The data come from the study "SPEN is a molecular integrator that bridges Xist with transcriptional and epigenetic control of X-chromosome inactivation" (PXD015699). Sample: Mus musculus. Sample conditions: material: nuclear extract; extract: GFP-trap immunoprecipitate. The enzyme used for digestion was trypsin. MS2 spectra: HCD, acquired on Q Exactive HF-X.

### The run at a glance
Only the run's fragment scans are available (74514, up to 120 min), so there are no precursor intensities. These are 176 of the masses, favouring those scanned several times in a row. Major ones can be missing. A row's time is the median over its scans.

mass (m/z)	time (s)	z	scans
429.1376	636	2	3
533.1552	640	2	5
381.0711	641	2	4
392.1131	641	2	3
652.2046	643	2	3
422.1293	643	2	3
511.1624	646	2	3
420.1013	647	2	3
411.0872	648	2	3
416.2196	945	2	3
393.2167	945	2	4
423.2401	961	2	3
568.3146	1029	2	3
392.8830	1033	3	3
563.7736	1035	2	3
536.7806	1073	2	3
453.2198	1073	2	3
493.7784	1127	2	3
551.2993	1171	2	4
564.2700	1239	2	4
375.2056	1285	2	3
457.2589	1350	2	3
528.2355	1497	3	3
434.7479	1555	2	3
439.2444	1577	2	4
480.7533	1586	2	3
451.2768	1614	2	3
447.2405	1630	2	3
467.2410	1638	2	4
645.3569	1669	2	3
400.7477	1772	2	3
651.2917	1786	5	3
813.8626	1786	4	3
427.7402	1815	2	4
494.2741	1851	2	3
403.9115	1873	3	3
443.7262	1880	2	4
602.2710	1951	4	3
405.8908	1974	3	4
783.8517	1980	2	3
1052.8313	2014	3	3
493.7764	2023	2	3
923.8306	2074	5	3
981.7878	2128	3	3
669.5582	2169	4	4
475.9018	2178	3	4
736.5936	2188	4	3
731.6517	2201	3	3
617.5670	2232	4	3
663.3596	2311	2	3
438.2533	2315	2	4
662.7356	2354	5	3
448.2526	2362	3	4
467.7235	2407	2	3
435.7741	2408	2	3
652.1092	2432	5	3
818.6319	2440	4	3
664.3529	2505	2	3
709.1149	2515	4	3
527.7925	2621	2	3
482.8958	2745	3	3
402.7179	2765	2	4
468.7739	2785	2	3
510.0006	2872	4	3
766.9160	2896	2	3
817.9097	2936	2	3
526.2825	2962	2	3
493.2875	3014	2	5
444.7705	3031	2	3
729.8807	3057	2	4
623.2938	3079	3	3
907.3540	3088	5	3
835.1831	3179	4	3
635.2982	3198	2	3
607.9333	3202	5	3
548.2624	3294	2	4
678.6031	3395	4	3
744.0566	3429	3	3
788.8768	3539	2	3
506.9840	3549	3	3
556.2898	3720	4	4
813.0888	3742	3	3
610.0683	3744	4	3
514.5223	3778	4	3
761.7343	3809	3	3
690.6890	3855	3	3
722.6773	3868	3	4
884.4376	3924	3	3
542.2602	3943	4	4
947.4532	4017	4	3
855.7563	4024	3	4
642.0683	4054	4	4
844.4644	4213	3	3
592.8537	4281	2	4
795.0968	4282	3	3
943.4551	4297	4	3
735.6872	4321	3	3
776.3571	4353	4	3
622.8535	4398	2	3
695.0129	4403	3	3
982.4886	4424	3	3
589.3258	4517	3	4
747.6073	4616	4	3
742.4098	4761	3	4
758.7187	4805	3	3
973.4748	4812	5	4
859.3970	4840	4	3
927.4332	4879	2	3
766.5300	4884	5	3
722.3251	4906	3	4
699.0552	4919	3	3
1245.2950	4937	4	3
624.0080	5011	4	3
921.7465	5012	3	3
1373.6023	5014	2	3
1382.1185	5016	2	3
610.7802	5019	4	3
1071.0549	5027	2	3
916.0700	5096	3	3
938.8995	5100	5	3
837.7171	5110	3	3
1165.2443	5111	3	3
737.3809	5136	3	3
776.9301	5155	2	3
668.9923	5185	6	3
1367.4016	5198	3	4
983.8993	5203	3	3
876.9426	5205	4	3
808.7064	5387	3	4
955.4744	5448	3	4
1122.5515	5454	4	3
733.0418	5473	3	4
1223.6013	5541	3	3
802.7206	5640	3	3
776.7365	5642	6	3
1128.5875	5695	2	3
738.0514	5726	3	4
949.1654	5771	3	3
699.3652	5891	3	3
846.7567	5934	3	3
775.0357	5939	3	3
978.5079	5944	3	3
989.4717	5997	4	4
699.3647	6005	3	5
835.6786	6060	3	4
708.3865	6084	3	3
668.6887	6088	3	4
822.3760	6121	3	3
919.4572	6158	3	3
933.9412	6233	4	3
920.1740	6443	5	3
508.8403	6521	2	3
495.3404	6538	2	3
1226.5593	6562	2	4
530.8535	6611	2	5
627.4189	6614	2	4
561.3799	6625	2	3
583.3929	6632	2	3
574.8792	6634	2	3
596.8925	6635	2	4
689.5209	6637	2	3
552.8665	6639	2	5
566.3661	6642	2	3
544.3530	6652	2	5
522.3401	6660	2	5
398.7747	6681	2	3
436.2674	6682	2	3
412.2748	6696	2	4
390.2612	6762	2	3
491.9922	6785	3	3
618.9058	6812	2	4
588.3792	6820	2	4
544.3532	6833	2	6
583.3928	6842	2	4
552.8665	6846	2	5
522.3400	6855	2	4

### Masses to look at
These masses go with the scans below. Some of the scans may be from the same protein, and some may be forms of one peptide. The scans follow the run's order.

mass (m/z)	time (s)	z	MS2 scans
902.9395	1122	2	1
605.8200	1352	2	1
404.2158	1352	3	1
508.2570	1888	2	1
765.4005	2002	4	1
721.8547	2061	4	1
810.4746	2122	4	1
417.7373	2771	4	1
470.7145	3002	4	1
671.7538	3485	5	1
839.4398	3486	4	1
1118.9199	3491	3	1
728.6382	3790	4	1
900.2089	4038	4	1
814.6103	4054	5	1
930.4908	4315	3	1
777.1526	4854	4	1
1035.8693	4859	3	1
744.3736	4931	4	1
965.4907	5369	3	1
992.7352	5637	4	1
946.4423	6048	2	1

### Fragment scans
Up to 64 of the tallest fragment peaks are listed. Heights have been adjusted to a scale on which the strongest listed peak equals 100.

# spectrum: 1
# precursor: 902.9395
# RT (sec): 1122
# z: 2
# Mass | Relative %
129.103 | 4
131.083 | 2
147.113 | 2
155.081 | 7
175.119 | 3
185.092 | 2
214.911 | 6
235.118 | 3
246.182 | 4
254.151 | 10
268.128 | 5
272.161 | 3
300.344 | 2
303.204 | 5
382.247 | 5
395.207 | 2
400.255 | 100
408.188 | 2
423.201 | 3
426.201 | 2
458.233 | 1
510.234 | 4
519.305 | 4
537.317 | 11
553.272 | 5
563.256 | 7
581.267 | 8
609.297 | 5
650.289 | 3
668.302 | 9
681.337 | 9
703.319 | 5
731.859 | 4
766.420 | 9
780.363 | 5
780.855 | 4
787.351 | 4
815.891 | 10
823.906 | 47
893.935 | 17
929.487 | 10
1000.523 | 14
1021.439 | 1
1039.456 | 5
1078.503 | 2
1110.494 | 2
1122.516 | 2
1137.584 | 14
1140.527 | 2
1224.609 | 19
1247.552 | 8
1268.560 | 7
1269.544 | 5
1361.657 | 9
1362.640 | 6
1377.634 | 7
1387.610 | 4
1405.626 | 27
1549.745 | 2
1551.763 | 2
Fragment annotation: y1 +K 147.113, y2 +V 246.182, y3 +G 303.204, y4 +P 400.255, y5 +H 537.317, y7 +TQ 766.420, y8 +Y 929.487, y9 +A 1000.523, y10 +H 1137.584, y11 +S 1224.609, y12 +H 1361.657, y12++ 681.337, y13++ +T 731.859, y14 +S 1549.745, y15++ +P 823.906, b6 581.267, b7 +S 668.302, b10 +HAY 1039.456, b11 +T 1140.527, b12 +Q 1268.560, b13 +H 1405.626, b13++ 703.319, b15++ +PG 780.363, y1-H2O 129.103, y4-H2O 382.247, b5-H2O 426.201, b6-H2O 563.256, b7-H2O 650.289, b8-H2O 787.351, b10-H2O 1021.439, b11-H2O 1122.516, b13-H2O 1387.610, a2 131.083, a6 553.272, a13 1377.634, prec-H2O++ 893.935, PG internal 155.081, PS internal 185.092, HP internal 235.118, PGV internal 254.151, PSTH internal 423.201, PSTHS internal 510.234
Call: SAPSTHSHAYTQHPGVK (almost certain, 99%)

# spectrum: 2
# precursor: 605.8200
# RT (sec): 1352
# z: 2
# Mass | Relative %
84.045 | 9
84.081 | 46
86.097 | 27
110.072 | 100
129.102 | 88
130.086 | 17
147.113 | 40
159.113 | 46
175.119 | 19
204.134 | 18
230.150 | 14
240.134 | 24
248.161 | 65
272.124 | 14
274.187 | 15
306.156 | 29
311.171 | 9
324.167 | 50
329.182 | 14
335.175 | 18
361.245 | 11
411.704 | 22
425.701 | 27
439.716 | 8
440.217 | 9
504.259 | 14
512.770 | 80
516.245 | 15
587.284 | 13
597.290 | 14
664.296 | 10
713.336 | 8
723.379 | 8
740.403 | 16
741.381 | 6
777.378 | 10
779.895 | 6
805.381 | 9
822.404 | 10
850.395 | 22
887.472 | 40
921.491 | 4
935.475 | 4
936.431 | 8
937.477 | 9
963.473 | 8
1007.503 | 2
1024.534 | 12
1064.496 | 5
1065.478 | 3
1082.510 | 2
Fragment annotation: y1 +K 147.113, y2 +T 248.161, y3 +I 361.245, y6 +QNH 740.403, y7 +F 887.472, y8 +H 1024.534, y8++ 512.770, b3 +SVH 324.167, b6 +FQN 713.336, b7 +H 850.395, b7++ 425.701, b8 +I 963.473, y1-H2O 129.102, y1-NH3 130.086, y2-H2O 230.150, y6-NH3 723.379, y8-NH3 1007.503, y8-NH3++ 504.259, b3-H2O 306.156, a2 159.113, a7 822.404, Q-NH3 immonium 84.045, K-NH3 immonium 84.081, L/I immonium 86.097, H immonium 110.072
Call: SVHFQNHITK (almost certain, 99%)

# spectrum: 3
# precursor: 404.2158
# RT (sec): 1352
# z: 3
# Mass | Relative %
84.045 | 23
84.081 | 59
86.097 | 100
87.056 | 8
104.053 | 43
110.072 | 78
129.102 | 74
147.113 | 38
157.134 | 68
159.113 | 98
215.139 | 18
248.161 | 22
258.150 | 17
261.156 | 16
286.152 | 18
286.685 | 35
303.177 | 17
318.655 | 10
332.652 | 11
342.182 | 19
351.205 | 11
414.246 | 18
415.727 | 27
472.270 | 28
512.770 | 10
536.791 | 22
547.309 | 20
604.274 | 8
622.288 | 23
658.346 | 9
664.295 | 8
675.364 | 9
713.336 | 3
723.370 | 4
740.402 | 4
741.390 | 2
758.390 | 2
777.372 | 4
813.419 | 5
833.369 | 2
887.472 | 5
Same neutral mass as scan 2, at another charge and at about the same time. Recurring here: that scan's b6, y1, y2, y6, y7 and y8++.
Fragment annotation: y1 +K 147.113, y2 +T 248.161, y6 740.402, y7 +F 887.472, y8++ +H 512.770, y8+++ 342.182, b6 713.336, y1-H2O 129.102, b7-NH3 833.369, a2 159.113, Q-NH3 immonium 84.045, K-NH3 immonium 84.081, L/I immonium 86.097, N immonium 87.056, H immonium 110.072
Call: SVHFQNHITK (almost certain, 99%)

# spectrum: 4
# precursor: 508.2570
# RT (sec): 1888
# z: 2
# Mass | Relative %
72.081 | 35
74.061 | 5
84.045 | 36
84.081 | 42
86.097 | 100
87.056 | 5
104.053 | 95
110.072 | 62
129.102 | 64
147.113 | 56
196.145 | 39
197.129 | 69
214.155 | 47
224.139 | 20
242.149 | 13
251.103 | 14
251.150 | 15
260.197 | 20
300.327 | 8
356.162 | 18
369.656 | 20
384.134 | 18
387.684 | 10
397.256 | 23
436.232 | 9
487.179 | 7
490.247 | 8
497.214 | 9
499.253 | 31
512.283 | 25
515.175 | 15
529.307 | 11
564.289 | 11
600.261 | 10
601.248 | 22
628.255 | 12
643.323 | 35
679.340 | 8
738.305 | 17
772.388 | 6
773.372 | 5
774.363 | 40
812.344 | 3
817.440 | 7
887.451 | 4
Fragment annotation: y1 +K 147.113, y2 +I 260.197, y3 +H 397.256, y4 +D 512.283, y5 +M 643.323, y6 +M 774.363, y6++ 387.684, y7 +L 887.451, b2 +QL 242.149, y1-H2O 129.102, b2-H2O 224.139, b3-NH3 356.162, b5-H2O 601.248, b6-H2O 738.305, b6-H2O++ 369.656, a2 214.155, prec-H2O++ 499.253, HI internal 251.150, MDH internal 384.134, MDHI internal 497.214, MMDH internal 515.175, Q-NH3 immonium 84.045, K-NH3 immonium 84.081, L/I immonium 86.097, M immonium 104.053, H immonium 110.072
Call: QLMMDHIK (almost certain, 99%)

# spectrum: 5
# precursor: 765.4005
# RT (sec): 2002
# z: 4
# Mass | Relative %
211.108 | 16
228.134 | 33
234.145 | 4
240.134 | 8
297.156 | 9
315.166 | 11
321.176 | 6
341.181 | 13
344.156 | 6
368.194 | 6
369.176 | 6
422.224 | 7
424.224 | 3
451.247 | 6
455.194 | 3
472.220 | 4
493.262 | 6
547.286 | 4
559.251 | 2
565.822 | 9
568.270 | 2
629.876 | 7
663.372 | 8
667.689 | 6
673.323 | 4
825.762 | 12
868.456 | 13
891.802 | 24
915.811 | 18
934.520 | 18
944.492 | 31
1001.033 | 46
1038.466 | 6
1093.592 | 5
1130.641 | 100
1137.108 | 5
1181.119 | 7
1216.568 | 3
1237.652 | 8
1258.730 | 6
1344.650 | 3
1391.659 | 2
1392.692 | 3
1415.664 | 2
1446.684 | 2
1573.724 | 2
Fragment annotation: y2 +SK 234.145, y3 +S 321.176, y4 +T 422.224, y5 +A 493.262, y7 +GL 663.372, y10 +GLT 934.520, y12 +PV 1130.641, y12++ 565.822, y13 +K 1258.730, y13++ 629.876, y21++ 1001.033, y21+++ 667.689, y23++ +GK 1093.592, y24++ +S 1137.108, y26++ +NS 1237.652, y28+++ +AQ 891.802, y30+++ +SA 944.492, b2 +LN 228.134, b3 +S 315.166, b2-NH3 211.108, b3-H2O 297.156, b4-H2O 368.194, b4-NH3 369.176, b6-NH3 568.270, PAA internal 240.134, NSAA internal 344.156
Call: LNSAAQNSSGKPAASSSNQKPVGLTGLATSSK (highly likely, 90%)

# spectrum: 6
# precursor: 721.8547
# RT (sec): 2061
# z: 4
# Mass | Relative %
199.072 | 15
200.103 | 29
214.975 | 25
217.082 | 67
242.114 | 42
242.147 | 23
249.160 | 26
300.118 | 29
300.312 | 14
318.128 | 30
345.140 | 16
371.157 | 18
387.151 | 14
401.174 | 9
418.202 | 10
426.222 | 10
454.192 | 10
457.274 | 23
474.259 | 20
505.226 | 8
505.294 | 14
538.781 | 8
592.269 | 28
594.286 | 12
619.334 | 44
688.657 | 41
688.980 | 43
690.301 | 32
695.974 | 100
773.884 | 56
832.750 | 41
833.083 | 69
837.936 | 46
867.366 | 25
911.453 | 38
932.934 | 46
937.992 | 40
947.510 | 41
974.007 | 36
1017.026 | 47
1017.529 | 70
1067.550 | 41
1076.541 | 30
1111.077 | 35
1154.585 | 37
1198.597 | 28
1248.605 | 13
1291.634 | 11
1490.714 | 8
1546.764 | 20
Fragment annotation: y4 505.294, y5 +N 619.334, y8 +SQL 947.510, y8++ 474.259, y9 +E 1076.541, y9++ 538.781, y11 +SQ 1291.634, y14 +GPT 1546.764, y14++ 773.884, y15++ +K 837.936, y17++ +SL 937.992, y19++ +SA 1017.026, y20++ +T 1067.550, y21++ +S 1111.077, y22++ +S 1154.585, y24+++ +TS 832.750, b3-H2O 242.114, b4-H2O 371.157, SE-H2O internal 199.072, SE internal 217.082, TSE-H2O internal 300.118, TSE internal 318.128, SQE internal 345.140, y24+++ isotope 833.083, y19++ isotope 1017.529
Call: ATSETSSSTSASLKGPTSQESQLNAMKR (highly likely, 90%)

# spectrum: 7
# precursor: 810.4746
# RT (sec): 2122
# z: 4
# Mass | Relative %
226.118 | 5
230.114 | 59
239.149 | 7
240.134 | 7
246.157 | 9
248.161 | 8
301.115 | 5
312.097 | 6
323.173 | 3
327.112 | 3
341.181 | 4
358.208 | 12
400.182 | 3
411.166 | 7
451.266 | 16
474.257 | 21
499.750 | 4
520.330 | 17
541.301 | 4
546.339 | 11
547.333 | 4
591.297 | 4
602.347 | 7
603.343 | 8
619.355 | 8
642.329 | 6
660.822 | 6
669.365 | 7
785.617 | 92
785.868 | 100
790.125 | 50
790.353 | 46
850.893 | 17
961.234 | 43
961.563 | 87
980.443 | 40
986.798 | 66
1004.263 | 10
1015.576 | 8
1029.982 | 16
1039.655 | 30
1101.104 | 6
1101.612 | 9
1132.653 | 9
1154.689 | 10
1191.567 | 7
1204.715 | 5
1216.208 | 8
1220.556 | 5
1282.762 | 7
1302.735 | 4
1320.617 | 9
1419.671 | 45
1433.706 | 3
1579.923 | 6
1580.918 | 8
Fragment annotation: y2 +TK 248.161, y4 +PE 474.257, y5 +K 602.347, y9 1039.655, y9++ 520.330, y10 +D 1154.689, y11 +K 1282.762, y14 +PTV 1579.923, y23++ 1216.208, y27+++ 961.234, b2 +TQ 230.114, b3 +K 358.208, b3-NH3 341.181, PPQ internal 323.173, QKPP internal 451.266, PTVKD internal 541.301, PPQKPA internal 619.355, y27+++ isotope 961.563, y14 isotope 1580.918
Call: TQKPPQKPAPTVVSVTPTVKDPLVKKPETK (highly likely, 90%)

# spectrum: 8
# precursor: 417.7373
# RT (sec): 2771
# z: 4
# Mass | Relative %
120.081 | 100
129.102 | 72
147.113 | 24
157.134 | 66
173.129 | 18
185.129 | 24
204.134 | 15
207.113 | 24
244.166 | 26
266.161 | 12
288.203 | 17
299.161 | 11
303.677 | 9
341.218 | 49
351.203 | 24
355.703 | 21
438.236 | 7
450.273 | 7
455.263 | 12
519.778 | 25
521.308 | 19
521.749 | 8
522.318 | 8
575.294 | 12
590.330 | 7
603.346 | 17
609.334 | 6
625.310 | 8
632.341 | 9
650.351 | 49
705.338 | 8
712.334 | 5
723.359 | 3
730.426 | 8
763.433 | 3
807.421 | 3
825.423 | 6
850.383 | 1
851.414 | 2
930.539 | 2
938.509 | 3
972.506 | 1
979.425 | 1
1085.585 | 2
Fragment annotation: y1 +K 147.113, y2 +P 244.166, y3 +P 341.218, y4 +N 455.263, y6 +FK 730.426, y8 +SL 930.539, y9++ +I 522.318, b2 +HK 266.161, b5 +PDF 625.310, b7 +IS 825.423, b8 +L 938.509, b9 +F 1085.585, y1-H2O 129.102, y4-NH3 438.236, b7-H2O 807.421, F immonium 120.081
Call: HKPDFISLFKNPPK (almost certain, 99%)
Likely co-fragmented peptide: ALEAVFGK, 2+, precursor 417.74. Ions: b2 185.129, y2 204.134, y3 351.203, y4 450.273, y5 521.308, y6 650.351, y7 763.433

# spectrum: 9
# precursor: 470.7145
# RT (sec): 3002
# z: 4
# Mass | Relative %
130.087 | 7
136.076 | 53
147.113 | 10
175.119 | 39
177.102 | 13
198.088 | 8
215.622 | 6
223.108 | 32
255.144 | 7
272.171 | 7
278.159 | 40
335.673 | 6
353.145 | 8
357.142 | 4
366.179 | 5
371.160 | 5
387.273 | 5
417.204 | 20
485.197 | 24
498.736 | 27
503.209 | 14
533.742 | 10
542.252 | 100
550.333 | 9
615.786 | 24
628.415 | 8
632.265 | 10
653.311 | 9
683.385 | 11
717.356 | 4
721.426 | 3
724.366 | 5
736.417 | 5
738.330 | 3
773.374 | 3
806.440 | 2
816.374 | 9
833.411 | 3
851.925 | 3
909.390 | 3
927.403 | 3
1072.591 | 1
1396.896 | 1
Fragment annotation: y1 +R 175.119, y4++ +SHR 278.159, y5++ +D 335.673, y6++ +Y 417.204, y7++ +Y 498.736, y8++ +S 542.252, y9++ +F 615.786, b5 503.209, y5-NH3 653.311, y6-NH3 816.374, y8-NH3++ 533.742, b2-H2O 198.088, b4-NH3 371.160, b5-H2O 485.197, b6-H2O 632.265, Y immonium 136.076
Call: QSATDFFSYYDSHRR (almost certain, 99%)

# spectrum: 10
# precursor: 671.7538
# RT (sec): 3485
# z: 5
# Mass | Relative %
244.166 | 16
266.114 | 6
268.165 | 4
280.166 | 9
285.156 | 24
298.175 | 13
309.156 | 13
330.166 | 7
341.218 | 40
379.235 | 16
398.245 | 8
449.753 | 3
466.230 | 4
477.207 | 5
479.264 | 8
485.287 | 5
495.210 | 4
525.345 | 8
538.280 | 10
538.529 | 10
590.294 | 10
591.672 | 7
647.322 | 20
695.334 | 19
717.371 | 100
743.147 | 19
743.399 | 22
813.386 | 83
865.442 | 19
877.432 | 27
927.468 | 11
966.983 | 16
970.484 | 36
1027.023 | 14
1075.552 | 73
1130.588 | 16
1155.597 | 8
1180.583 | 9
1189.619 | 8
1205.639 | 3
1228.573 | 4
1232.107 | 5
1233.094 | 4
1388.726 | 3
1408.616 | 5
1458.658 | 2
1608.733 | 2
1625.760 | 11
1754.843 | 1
Fragment annotation: y11 1228.573, y15 1625.760, y15++ 813.386, y16++ +K 877.432, y18++ +SV 970.484, y18+++ 647.322, y19++ +L 1027.023, y20++ +P 1075.552, y20+++ 717.371, b3 +SIE 330.166, b7 695.334, b9 +LG 865.442, y15-NH3 1608.733, b5-H2O 466.230, PLS-H2O internal 280.166, NLG internal 285.156, PLS internal 298.175, PPN internal 309.156, INL internal 341.218, PPNLG internal 479.264
Call: SIEGPPNLGINLPLSVKPATQNSANHSREDAK (highly likely, 90%)

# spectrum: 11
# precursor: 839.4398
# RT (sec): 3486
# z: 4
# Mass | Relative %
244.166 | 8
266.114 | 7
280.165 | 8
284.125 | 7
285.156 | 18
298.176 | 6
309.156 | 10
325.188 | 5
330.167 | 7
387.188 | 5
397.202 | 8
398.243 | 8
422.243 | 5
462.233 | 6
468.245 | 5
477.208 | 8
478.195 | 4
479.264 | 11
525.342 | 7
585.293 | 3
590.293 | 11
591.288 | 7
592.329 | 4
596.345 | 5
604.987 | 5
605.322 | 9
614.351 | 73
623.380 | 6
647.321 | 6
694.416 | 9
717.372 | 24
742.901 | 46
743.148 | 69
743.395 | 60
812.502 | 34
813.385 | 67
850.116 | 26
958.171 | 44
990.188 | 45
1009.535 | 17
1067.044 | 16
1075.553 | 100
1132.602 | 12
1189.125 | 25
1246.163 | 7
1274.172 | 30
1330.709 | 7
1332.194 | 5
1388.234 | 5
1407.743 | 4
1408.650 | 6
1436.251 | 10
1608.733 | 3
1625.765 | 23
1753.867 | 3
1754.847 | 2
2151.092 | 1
Same neutral mass as scan 10, at another charge and at about the same time. The peaks in common include that scan's b3, y15, y15++, y18+++, y20++ and y20+++.
Fragment annotation: y15 1625.765, y15++ 813.385, y16 +K 1753.867, y16+++ 585.293, y18+++ +SV 647.321, y20++ +PL 1075.553, y20+++ 717.372, y22++ +NL 1189.125, y24++ +GI 1274.172, y25++ +L 1330.709, y27++ +PN 1436.251, y28+++ +P 990.188, b3 +SIE 330.167, b4 +G 387.188, y15-NH3 1608.733, y20-NH3++ 1067.044, EGP-H2O internal 266.114, PLS-H2O internal 280.165, EGP internal 284.125, NLG internal 285.156, PLS internal 298.176, PPN internal 309.156, PNL internal 325.188, NLGI internal 398.243, PPNL internal 422.243, PPNLG internal 479.264, PLSVK internal 525.342
Call: SIEGPPNLGINLPLSVKPATQNSANHSREDAK (highly likely, 90%)

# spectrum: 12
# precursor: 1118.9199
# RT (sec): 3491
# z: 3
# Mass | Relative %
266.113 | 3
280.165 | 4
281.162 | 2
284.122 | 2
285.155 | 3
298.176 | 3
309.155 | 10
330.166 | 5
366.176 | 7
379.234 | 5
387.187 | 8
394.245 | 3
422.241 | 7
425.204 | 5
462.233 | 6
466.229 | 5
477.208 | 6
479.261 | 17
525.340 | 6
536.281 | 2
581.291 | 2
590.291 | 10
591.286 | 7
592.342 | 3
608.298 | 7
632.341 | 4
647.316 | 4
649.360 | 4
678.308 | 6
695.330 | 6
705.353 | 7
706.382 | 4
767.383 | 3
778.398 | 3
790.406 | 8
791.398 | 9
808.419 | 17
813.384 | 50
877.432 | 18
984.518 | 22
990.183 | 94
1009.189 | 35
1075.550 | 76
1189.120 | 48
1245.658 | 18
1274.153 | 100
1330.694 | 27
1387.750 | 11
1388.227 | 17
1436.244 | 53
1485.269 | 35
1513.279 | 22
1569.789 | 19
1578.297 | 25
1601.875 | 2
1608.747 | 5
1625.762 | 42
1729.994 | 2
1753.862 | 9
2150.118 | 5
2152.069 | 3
Same neutral mass as scan 10, at another charge and at about the same time. Shared peaks include scan 10's b3, b7, y15, y15++, y16++ and y20++.
Fragment annotation: y6 705.353, y15 1625.762, y15++ 813.384, y16 +K 1753.862, y16++ 877.432, y20 2150.118, y20++ 1075.550, y22++ +NL 1189.120, y23++ +I 1245.658, y24++ +G 1274.153, y25++ +L 1330.694, y26++ +N 1387.750, y27++ +P 1436.244, y29++ +GP 1513.279, b3 +SIE 330.166, b4 +G 387.187, b6 +PP 581.291, b7 +N 695.330, b8 +L 808.419, b16 1601.875, b17 +K 1729.994, y15-NH3 1608.747, b5-H2O 466.229, b7-NH3 678.308, b8-H2O 790.406, b8-NH3 791.398, EGP-H2O internal 266.113, PLS-H2O internal 280.165, EGP internal 284.122, NLG internal 285.155, PLS internal 298.176, PPN internal 309.155, GPPN internal 366.176, PPNL internal 422.241, PPNLG internal 479.261, PLSVK internal 525.340, PPNLGI internal 592.342
Call: SIEGPPNLGINLPLSVKPATQNSANHSREDAK (highly likely, 90%)

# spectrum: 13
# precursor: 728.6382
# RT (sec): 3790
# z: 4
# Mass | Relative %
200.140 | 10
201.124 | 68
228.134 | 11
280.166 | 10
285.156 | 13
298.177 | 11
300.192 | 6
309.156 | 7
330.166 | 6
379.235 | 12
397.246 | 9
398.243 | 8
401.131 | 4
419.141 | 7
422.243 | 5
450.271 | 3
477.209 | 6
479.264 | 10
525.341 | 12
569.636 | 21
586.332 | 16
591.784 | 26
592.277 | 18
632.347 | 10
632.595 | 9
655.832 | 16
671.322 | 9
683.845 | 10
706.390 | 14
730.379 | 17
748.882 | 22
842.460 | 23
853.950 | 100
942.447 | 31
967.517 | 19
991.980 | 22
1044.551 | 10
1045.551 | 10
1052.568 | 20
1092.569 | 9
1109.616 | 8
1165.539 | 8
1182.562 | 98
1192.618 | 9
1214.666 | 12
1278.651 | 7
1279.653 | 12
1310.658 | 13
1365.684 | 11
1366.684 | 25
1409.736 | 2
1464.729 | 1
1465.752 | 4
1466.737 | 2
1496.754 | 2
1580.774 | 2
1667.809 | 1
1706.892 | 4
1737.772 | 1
Relative to scan 11, this peptide measures about 443.21 Da lighter. The peaks in common include scan 11's b3. Moved by the same mass, divided by the ion's charge: scan 11's y15 to 1182.562 (y11 here), y15++ to 591.784 (y11++ here), y16 to 1310.658 (y12 here), y20++ to 853.950 (y16++ here), y20+++ to 569.636 (y16+++ here).
Fragment annotation: y6 671.322, y11 1182.562, y11++ 591.784, y12 +K 1310.658, y12++ 655.832, y13 +V 1409.736, y14 +S 1496.754, y14++ 748.882, y16 +PL 1706.892, y16++ 853.950, y16+++ 569.636, y18++ +NL 967.517, y20++ +GI 1052.568, y23++ +PNL 1214.666, y24+++ +P 842.460, b2 +SI 201.124, b3 +E 330.166, b11 1092.569, y11-NH3 1165.539, NL-CO internal 200.140, NL internal 228.134, PLS-H2O internal 280.166, NLG internal 285.156, PLS internal 298.177, PPN internal 309.156, PLSV internal 397.246, NLGI internal 398.243, PPNL internal 422.243, PPNLG internal 479.264, PLSVK internal 525.341
Call: SIEGPPNLGINLPLSVKPATQNSANHSR (highly likely, 90%)
Likely co-fragmented peptide: SIVSESDVSSFEIQHSGFVK, 3+, precursor 728.03. Ions: b3 300.192, y4 450.271, y9 1044.551, y11 1278.651, y12 1365.684

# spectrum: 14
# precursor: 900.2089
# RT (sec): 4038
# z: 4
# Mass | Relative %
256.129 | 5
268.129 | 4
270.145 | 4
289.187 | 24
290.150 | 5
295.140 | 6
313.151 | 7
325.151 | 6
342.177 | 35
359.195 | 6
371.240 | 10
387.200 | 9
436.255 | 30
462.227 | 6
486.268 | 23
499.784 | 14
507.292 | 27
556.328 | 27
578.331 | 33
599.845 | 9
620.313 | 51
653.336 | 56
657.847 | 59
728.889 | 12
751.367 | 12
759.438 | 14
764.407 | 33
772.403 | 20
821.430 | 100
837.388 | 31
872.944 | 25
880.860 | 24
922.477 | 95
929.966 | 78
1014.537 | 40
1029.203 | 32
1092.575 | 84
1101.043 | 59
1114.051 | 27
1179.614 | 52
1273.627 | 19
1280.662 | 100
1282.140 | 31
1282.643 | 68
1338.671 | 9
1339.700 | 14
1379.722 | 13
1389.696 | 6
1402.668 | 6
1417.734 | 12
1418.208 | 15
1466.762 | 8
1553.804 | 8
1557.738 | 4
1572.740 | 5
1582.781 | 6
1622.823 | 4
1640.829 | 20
Fragment annotation: y3 +AAK 289.187, y4 +F 436.255, y5 +A 507.292, y6 +A 578.331, y7 +W 764.407, y8 +G 821.430, y9 +T 922.477, y11 +GL 1092.575, y12 +S 1179.614, y13 +T 1280.662, y14 +V 1379.722, y15 +S 1466.762, y16 +S 1553.804, y17 +S 1640.829, b3 +RTE 387.200, b4 +V 486.268, b9++ 499.784, b10++ +I 556.328, b11++ +S 599.845, b14++ +GNS 728.889, b15++ +S 772.403, b17++ +SN 872.944, b18++ +N 929.966, b18+++ 620.313, b19+++ +V 653.336, b26++ 1282.140, b27++ +L 1338.671, y17-H2O 1622.823, b22-H2O++ 1101.043, b26-NH3++ 1273.627, AAF internal 290.150, TSGL internal 359.195, b26++ isotope 1282.643
Call: RTEVKPSTVISGNSSSNNVSSSVTSGLTGWAAFAAK (almost certain, 99%)

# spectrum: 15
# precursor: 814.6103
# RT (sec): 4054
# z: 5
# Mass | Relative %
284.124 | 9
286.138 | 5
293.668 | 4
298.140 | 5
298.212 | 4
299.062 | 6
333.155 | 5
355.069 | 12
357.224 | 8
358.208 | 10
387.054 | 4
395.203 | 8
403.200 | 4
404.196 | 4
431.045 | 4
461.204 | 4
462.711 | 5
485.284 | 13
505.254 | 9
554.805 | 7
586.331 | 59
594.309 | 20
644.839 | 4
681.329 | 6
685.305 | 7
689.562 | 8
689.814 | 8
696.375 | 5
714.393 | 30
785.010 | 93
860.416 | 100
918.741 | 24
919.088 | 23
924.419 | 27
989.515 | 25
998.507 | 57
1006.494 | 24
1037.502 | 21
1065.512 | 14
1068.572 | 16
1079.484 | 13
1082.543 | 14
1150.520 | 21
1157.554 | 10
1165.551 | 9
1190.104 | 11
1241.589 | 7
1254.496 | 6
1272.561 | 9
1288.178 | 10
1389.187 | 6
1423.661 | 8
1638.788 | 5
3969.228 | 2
Fragment annotation: y18++ 1190.104, y20++ +PV 1288.178, b7 681.329, b9 +EN 924.419, b9++ 462.711, b10 +I 1037.502, b11 +Q 1165.551
Call: VNGSSHVENIQGAGGSPVSWEHFFHSLLLYHEHLRK (about even, 60%); else something else (about even, 40%)

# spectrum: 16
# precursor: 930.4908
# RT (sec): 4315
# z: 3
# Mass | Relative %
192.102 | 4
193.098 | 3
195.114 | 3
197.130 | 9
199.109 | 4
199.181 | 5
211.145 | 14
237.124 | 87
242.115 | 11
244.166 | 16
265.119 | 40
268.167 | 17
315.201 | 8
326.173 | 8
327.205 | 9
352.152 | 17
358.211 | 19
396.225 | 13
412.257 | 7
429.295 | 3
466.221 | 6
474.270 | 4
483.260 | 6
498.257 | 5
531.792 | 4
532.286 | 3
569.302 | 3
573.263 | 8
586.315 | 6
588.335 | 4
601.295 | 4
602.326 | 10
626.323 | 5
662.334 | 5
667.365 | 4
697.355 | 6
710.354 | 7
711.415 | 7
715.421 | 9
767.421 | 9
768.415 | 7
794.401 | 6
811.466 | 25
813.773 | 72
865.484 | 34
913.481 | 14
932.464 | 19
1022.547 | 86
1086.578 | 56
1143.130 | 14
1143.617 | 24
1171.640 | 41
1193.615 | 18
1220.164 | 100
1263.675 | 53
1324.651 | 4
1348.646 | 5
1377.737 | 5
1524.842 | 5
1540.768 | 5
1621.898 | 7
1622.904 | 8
Fragment annotation: none made
Call: no reliable match

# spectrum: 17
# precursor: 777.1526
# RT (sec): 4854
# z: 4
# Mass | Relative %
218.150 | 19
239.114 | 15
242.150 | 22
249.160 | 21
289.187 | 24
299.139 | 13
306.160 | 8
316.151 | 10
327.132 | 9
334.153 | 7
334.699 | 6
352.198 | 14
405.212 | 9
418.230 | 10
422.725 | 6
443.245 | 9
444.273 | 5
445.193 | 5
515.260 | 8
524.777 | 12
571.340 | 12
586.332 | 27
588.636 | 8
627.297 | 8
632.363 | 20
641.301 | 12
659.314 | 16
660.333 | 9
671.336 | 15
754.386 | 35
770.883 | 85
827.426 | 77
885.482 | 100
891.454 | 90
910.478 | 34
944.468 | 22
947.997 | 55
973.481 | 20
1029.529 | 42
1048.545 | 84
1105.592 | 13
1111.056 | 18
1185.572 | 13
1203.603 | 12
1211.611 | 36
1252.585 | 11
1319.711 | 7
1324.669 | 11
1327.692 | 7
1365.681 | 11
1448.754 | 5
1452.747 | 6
Fragment annotation: y2 +AK 218.150, y3 +A 289.187, y4 +E 418.230, y6 +TL 632.363, y8++ +PD 422.725, y9 +E 973.481, y11 +PD 1185.572, y12++ +R 671.336, y14++ +AQ 770.883, y15++ +I 827.426, y16++ +Q 891.454, y17++ +L 947.997, y18++ +Y 1029.529, y19++ +Y 1111.056, b2 +TH 239.114, b3 +L 352.198, b4 +Y 515.260, b6 +GS 659.314, b8 +LL 885.482, b8++ 443.245, b9 +Y 1048.545, b9++ 524.777, b10 +Y 1211.611, b12 +LQ 1452.747, b6-H2O 641.301, b7-H2O 754.386, LQ internal 242.150, YY-CO internal 299.139, YY internal 327.132, YLQ internal 405.212, PDTLEA internal 627.297
Call: THLYGSLLYYLQIAQRPDEPDTLEAAK (almost certain, 99%)

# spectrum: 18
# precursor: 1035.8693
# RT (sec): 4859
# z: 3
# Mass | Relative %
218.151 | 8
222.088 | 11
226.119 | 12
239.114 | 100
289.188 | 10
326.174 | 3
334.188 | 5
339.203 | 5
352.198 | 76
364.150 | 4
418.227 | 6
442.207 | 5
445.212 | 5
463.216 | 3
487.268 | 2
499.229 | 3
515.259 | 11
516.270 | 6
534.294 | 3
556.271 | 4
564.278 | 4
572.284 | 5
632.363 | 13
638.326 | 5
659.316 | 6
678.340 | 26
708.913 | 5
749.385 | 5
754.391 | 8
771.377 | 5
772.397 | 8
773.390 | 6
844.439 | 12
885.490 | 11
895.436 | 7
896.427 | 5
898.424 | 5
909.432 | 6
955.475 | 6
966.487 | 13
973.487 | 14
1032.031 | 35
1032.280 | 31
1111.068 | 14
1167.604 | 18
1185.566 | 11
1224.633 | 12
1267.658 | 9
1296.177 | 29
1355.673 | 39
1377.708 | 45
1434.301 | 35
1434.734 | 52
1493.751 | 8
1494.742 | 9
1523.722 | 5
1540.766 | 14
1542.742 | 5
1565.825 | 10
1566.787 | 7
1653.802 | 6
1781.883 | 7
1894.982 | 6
The same neutral mass as scan 17, at another charge and at about the same time. Recurring here: that scan's b8, y2, y3, y4, y6, y9, y11 and y19++.
Fragment annotation: y2 +AK 218.151, y3 +A 289.188, y4 +E 418.227, y6 +TL 632.363, y8 +PD 844.439, y9 +E 973.487, y11 +PD 1185.566, y14 +AQR 1540.766, y16 +QI 1781.883, y17 +L 1894.982, y19++ +YY 1111.068, y20++ +L 1167.604, y22++ +SL 1267.658, y23++ +G 1296.177, y24++ +Y 1377.708, b2 +TH 239.114, b3 +L 352.198, b4 +Y 515.259, b5 +G 572.284, b6 +S 659.316, b7 +L 772.397, b8 +L 885.490, b13 1565.825, y9-H2O 955.475, y14-NH3 1523.722, y26-H2O++ 1493.751, b3-H2O 334.188, b7-H2O 754.391, b12-H2O 1434.734, a4 487.268
Call: THLYGSLLYYLQIAQRPDEPDTLEAAK (almost certain, 99%)

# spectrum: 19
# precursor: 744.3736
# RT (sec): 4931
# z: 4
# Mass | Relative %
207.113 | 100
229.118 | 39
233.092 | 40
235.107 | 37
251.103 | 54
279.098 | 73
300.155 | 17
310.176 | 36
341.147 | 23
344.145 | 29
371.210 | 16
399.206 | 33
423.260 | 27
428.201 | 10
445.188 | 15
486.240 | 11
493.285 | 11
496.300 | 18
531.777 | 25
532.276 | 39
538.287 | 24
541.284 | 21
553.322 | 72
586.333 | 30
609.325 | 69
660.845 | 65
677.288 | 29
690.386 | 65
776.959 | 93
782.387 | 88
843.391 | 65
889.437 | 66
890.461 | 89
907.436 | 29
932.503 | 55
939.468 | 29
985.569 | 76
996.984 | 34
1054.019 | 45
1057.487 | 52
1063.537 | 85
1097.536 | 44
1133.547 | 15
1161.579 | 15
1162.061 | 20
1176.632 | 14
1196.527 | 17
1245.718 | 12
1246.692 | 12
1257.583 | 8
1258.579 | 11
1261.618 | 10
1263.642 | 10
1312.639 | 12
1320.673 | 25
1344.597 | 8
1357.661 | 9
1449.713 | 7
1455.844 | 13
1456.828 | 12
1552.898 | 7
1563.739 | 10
Fragment annotation: y4 496.300, y5 +G 553.322, y6 +H 690.386, y8 +EL 932.503, y9 +M 1063.537, y9++ 532.276, y10 +L 1176.632, y11 +S 1263.642, y12 +G 1320.673, y12++ 660.845, y13 +E 1449.713, y14 +N 1563.739, y14++ 782.387, y16++ +DV 889.437, b6 541.284, b13 1312.639, LPGM internal 399.206, PGMLS internal 486.240
Call: AALPGMLSELDVDVNEGSLMELHGHIAR (highly likely, 90%)
Likely co-fragmented peptide: SFSLDEPPLFIPDNIATVKK, 3+, precursor 744.40. Ions: b2 235.107, y9 985.569, b10 1133.547, y11 1245.718, y14 1552.898

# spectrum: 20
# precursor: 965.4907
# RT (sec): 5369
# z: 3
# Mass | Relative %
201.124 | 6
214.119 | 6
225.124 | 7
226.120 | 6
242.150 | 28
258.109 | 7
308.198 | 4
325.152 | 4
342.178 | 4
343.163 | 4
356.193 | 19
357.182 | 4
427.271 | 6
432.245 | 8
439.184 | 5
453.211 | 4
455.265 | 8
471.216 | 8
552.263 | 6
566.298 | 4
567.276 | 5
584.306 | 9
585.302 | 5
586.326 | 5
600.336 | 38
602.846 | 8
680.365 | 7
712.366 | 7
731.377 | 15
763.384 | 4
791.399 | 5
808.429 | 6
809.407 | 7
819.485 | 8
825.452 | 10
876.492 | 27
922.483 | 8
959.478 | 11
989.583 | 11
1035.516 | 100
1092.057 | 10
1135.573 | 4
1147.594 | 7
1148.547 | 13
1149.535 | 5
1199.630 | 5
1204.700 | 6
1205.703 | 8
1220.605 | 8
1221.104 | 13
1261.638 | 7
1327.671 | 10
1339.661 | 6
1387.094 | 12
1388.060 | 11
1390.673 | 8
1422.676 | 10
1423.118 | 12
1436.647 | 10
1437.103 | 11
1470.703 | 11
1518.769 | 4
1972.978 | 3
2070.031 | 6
Fragment annotation: y4 432.245, y6 +PA 600.336, y7 +M 731.377, y11 1148.547, y12 +L 1261.638, y13 +E 1390.673, y14 +K 1518.769, y18 1972.978, y19 +P 2070.031, y19++ 1035.516, y20++ +L 1092.057, y22++ +EQ 1220.605, b2 +LQ 242.150, b3 +N 356.193, b4 +V 455.265, b5 +E 584.306, b6 +Q 712.366, b7 +L 825.452, y7-H2O++ 357.182, b2-NH3 225.124, b5-H2O 566.298, b5-NH3 567.276, b7-NH3 808.429, NV internal 214.119, PAG internal 226.120, EQ internal 258.109, LPP internal 308.198, NVE-H2O internal 325.152, QNV internal 342.178, NVE internal 343.163, PPDE internal 439.184, PPDEI internal 552.263, PPDEIK internal 680.365, y22++ isotope 1221.104
Call: LQNVEQLPPDEIKELCQSVMPAGIDK (almost certain, 99%)

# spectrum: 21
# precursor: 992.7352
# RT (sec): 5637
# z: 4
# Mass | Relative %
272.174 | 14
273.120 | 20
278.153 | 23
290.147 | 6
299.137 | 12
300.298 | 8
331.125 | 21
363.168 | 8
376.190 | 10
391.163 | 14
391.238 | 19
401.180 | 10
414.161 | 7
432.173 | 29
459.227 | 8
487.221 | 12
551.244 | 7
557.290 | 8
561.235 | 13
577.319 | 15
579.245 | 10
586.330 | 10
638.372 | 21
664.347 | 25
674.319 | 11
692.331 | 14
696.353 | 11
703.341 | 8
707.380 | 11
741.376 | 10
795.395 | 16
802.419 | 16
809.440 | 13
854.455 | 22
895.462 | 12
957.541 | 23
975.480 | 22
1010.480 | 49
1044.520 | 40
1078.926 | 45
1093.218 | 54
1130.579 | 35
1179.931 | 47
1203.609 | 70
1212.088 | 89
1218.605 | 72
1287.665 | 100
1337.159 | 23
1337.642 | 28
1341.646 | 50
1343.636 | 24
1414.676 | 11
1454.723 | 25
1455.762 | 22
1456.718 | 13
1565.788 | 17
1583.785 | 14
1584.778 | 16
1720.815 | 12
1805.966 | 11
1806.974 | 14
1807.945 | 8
Fragment annotation: y2 +MK 278.153, y3 +L 391.238, y4 +W 577.319, y5 +S 664.347, y6 +M 795.395, y8 +SQ 1010.480, y11 +SML 1341.646, y12 +I 1454.723, y13 +E 1583.785, y14 +H 1720.815, y20++ 1212.088, y22++ +HL 1337.159, y28+++ 1130.579, b4 432.173, b5 +F 579.245, b6 +L 692.331, b15++ 895.462, b3-H2O 299.137, b4-H2O 414.161, b5-H2O 561.235, b6-H2O 674.319, b12-H2O 1414.676, SQD internal 331.125, FSQ internal 363.168, DFL internal 376.190, QDF internal 391.163, PFSNKE internal 703.341, y13 isotope 1584.778
Call: TSQDFLFSQLQHLPFSNKEHEISMLSQMSWLMK (almost certain, 99%)

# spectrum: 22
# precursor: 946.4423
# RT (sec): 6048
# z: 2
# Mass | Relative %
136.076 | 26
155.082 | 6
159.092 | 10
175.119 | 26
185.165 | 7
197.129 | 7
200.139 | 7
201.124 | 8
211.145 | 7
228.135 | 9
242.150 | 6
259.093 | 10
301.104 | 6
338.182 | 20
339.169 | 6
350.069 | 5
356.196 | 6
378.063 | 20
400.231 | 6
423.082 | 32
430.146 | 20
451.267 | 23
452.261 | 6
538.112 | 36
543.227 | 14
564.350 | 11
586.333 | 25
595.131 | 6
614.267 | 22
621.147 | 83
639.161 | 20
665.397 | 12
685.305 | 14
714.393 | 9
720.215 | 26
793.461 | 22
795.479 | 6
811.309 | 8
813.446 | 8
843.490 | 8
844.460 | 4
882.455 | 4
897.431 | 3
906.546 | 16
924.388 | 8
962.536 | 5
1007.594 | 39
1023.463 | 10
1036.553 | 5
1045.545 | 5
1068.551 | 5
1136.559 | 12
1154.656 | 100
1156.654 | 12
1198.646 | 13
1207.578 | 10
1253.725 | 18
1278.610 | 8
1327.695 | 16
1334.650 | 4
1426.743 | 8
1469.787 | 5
Fragment annotation: y1 +R 175.119, y2 +Y 338.182, y3 +L 451.267, y4 +L 564.350, y5 +T 665.397, y6 +Q 793.461, y7 +L 906.546, y8 +T 1007.594, y9 +F 1154.656, y10 +V 1253.725, y12 +DT 1469.787, b4 423.082, b5 +D 538.112, b6 +T 639.161, b6-H2O 621.147, b7-H2O 720.215, TV internal 201.124, LQ internal 242.150, Y immonium 136.076
Call: CS[Dehydrated]M[Oxidation]CDTVFTLQTLLYR (highly likely, 85%); else something else (less likely, 15%)

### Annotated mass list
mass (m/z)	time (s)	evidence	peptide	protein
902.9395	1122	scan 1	SAPSTHSHAYTQHPGVK	Zfp532
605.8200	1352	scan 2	SVHFQNHITK	Zfp532
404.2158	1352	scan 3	SVHFQNHITK	Zfp532
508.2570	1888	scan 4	QLMMDHIK	Zfp532
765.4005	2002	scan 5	LNSAAQNSSGKPAASSSNQKPVGLTGLATSSK	Ints12
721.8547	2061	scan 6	ATSETSSSTSASLKGPTSQESQLNAMKR	Ints12
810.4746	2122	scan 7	TQKPPQKPAPTVVSVTPTVKDPLVKKPETK	Ints12
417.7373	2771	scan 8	HKPDFISLFKNPPK	Nup205
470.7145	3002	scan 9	QSATDFFSYYDSHRR	Nup205
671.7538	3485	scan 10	SIEGPPNLGINLPLSVKPATQNSANHSREDAK	Zfp532
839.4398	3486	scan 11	SIEGPPNLGINLPLSVKPATQNSANHSREDAK	Zfp532
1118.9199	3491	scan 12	SIEGPPNLGINLPLSVKPATQNSANHSREDAK	Zfp532
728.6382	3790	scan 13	SIEGPPNLGINLPLSVKPATQNSANHSR	Zfp532
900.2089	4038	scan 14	RTEVKPSTVISGNSSSNNVSSSVTSGLTGWAAFAAK	Ints12
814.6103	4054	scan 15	VNGSSHVENIQGAGGSPVSWEHFFHSLLLYHEHLRK (uncertain)	Nup205, if the peptide is right
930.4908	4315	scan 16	unlabelled	-
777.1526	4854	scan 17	THLYGSLLYYLQIAQRPDEPDTLEAAK	Nup205
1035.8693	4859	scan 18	THLYGSLLYYLQIAQRPDEPDTLEAAK	Nup205
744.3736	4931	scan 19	AALPGMLSELDVDVNEGSLMELHGHIAR	Nup205
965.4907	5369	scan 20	LQNVEQLPPDEIKELCQSVMPAGIDK	Nup205
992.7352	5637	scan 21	TSQDFLFSQLQHLPFSNKEHEISMLSQMSWLMK	Nup205
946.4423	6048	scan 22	CS[Dehydrated]M[Oxidation]CDTVFTLQTLLYR	Zfp532

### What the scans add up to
- Scans 1, 2, 3, 4, 10, 11, 12, 13 and 22: 6 peptides of Zinc finger protein 532 (Zfp532, S4R2I9). These scans cover residues 819-828, 878-894, 904-919, 946-953 and 961-992 of its 1304 residues.
- Scans 5, 6, 7 and 14: 4 peptides of Integrator complex subunit 12 (Ints12, Q9D168). These scans cover residues 222-251, 263-298, 309-340 and 419-446 of its 461 residues.
- Scans 8, 9, 17, 18, 19, 20 and 21: 6 peptides of MKIAA0225 protein (Nup205, Q6ZQG1). These scans cover residues 105-118, 1145-1177, 1478-1504, 1742-1769, 1881-1895 and 1900-1925 of its 2067 residues. Scan 15 may belong here too.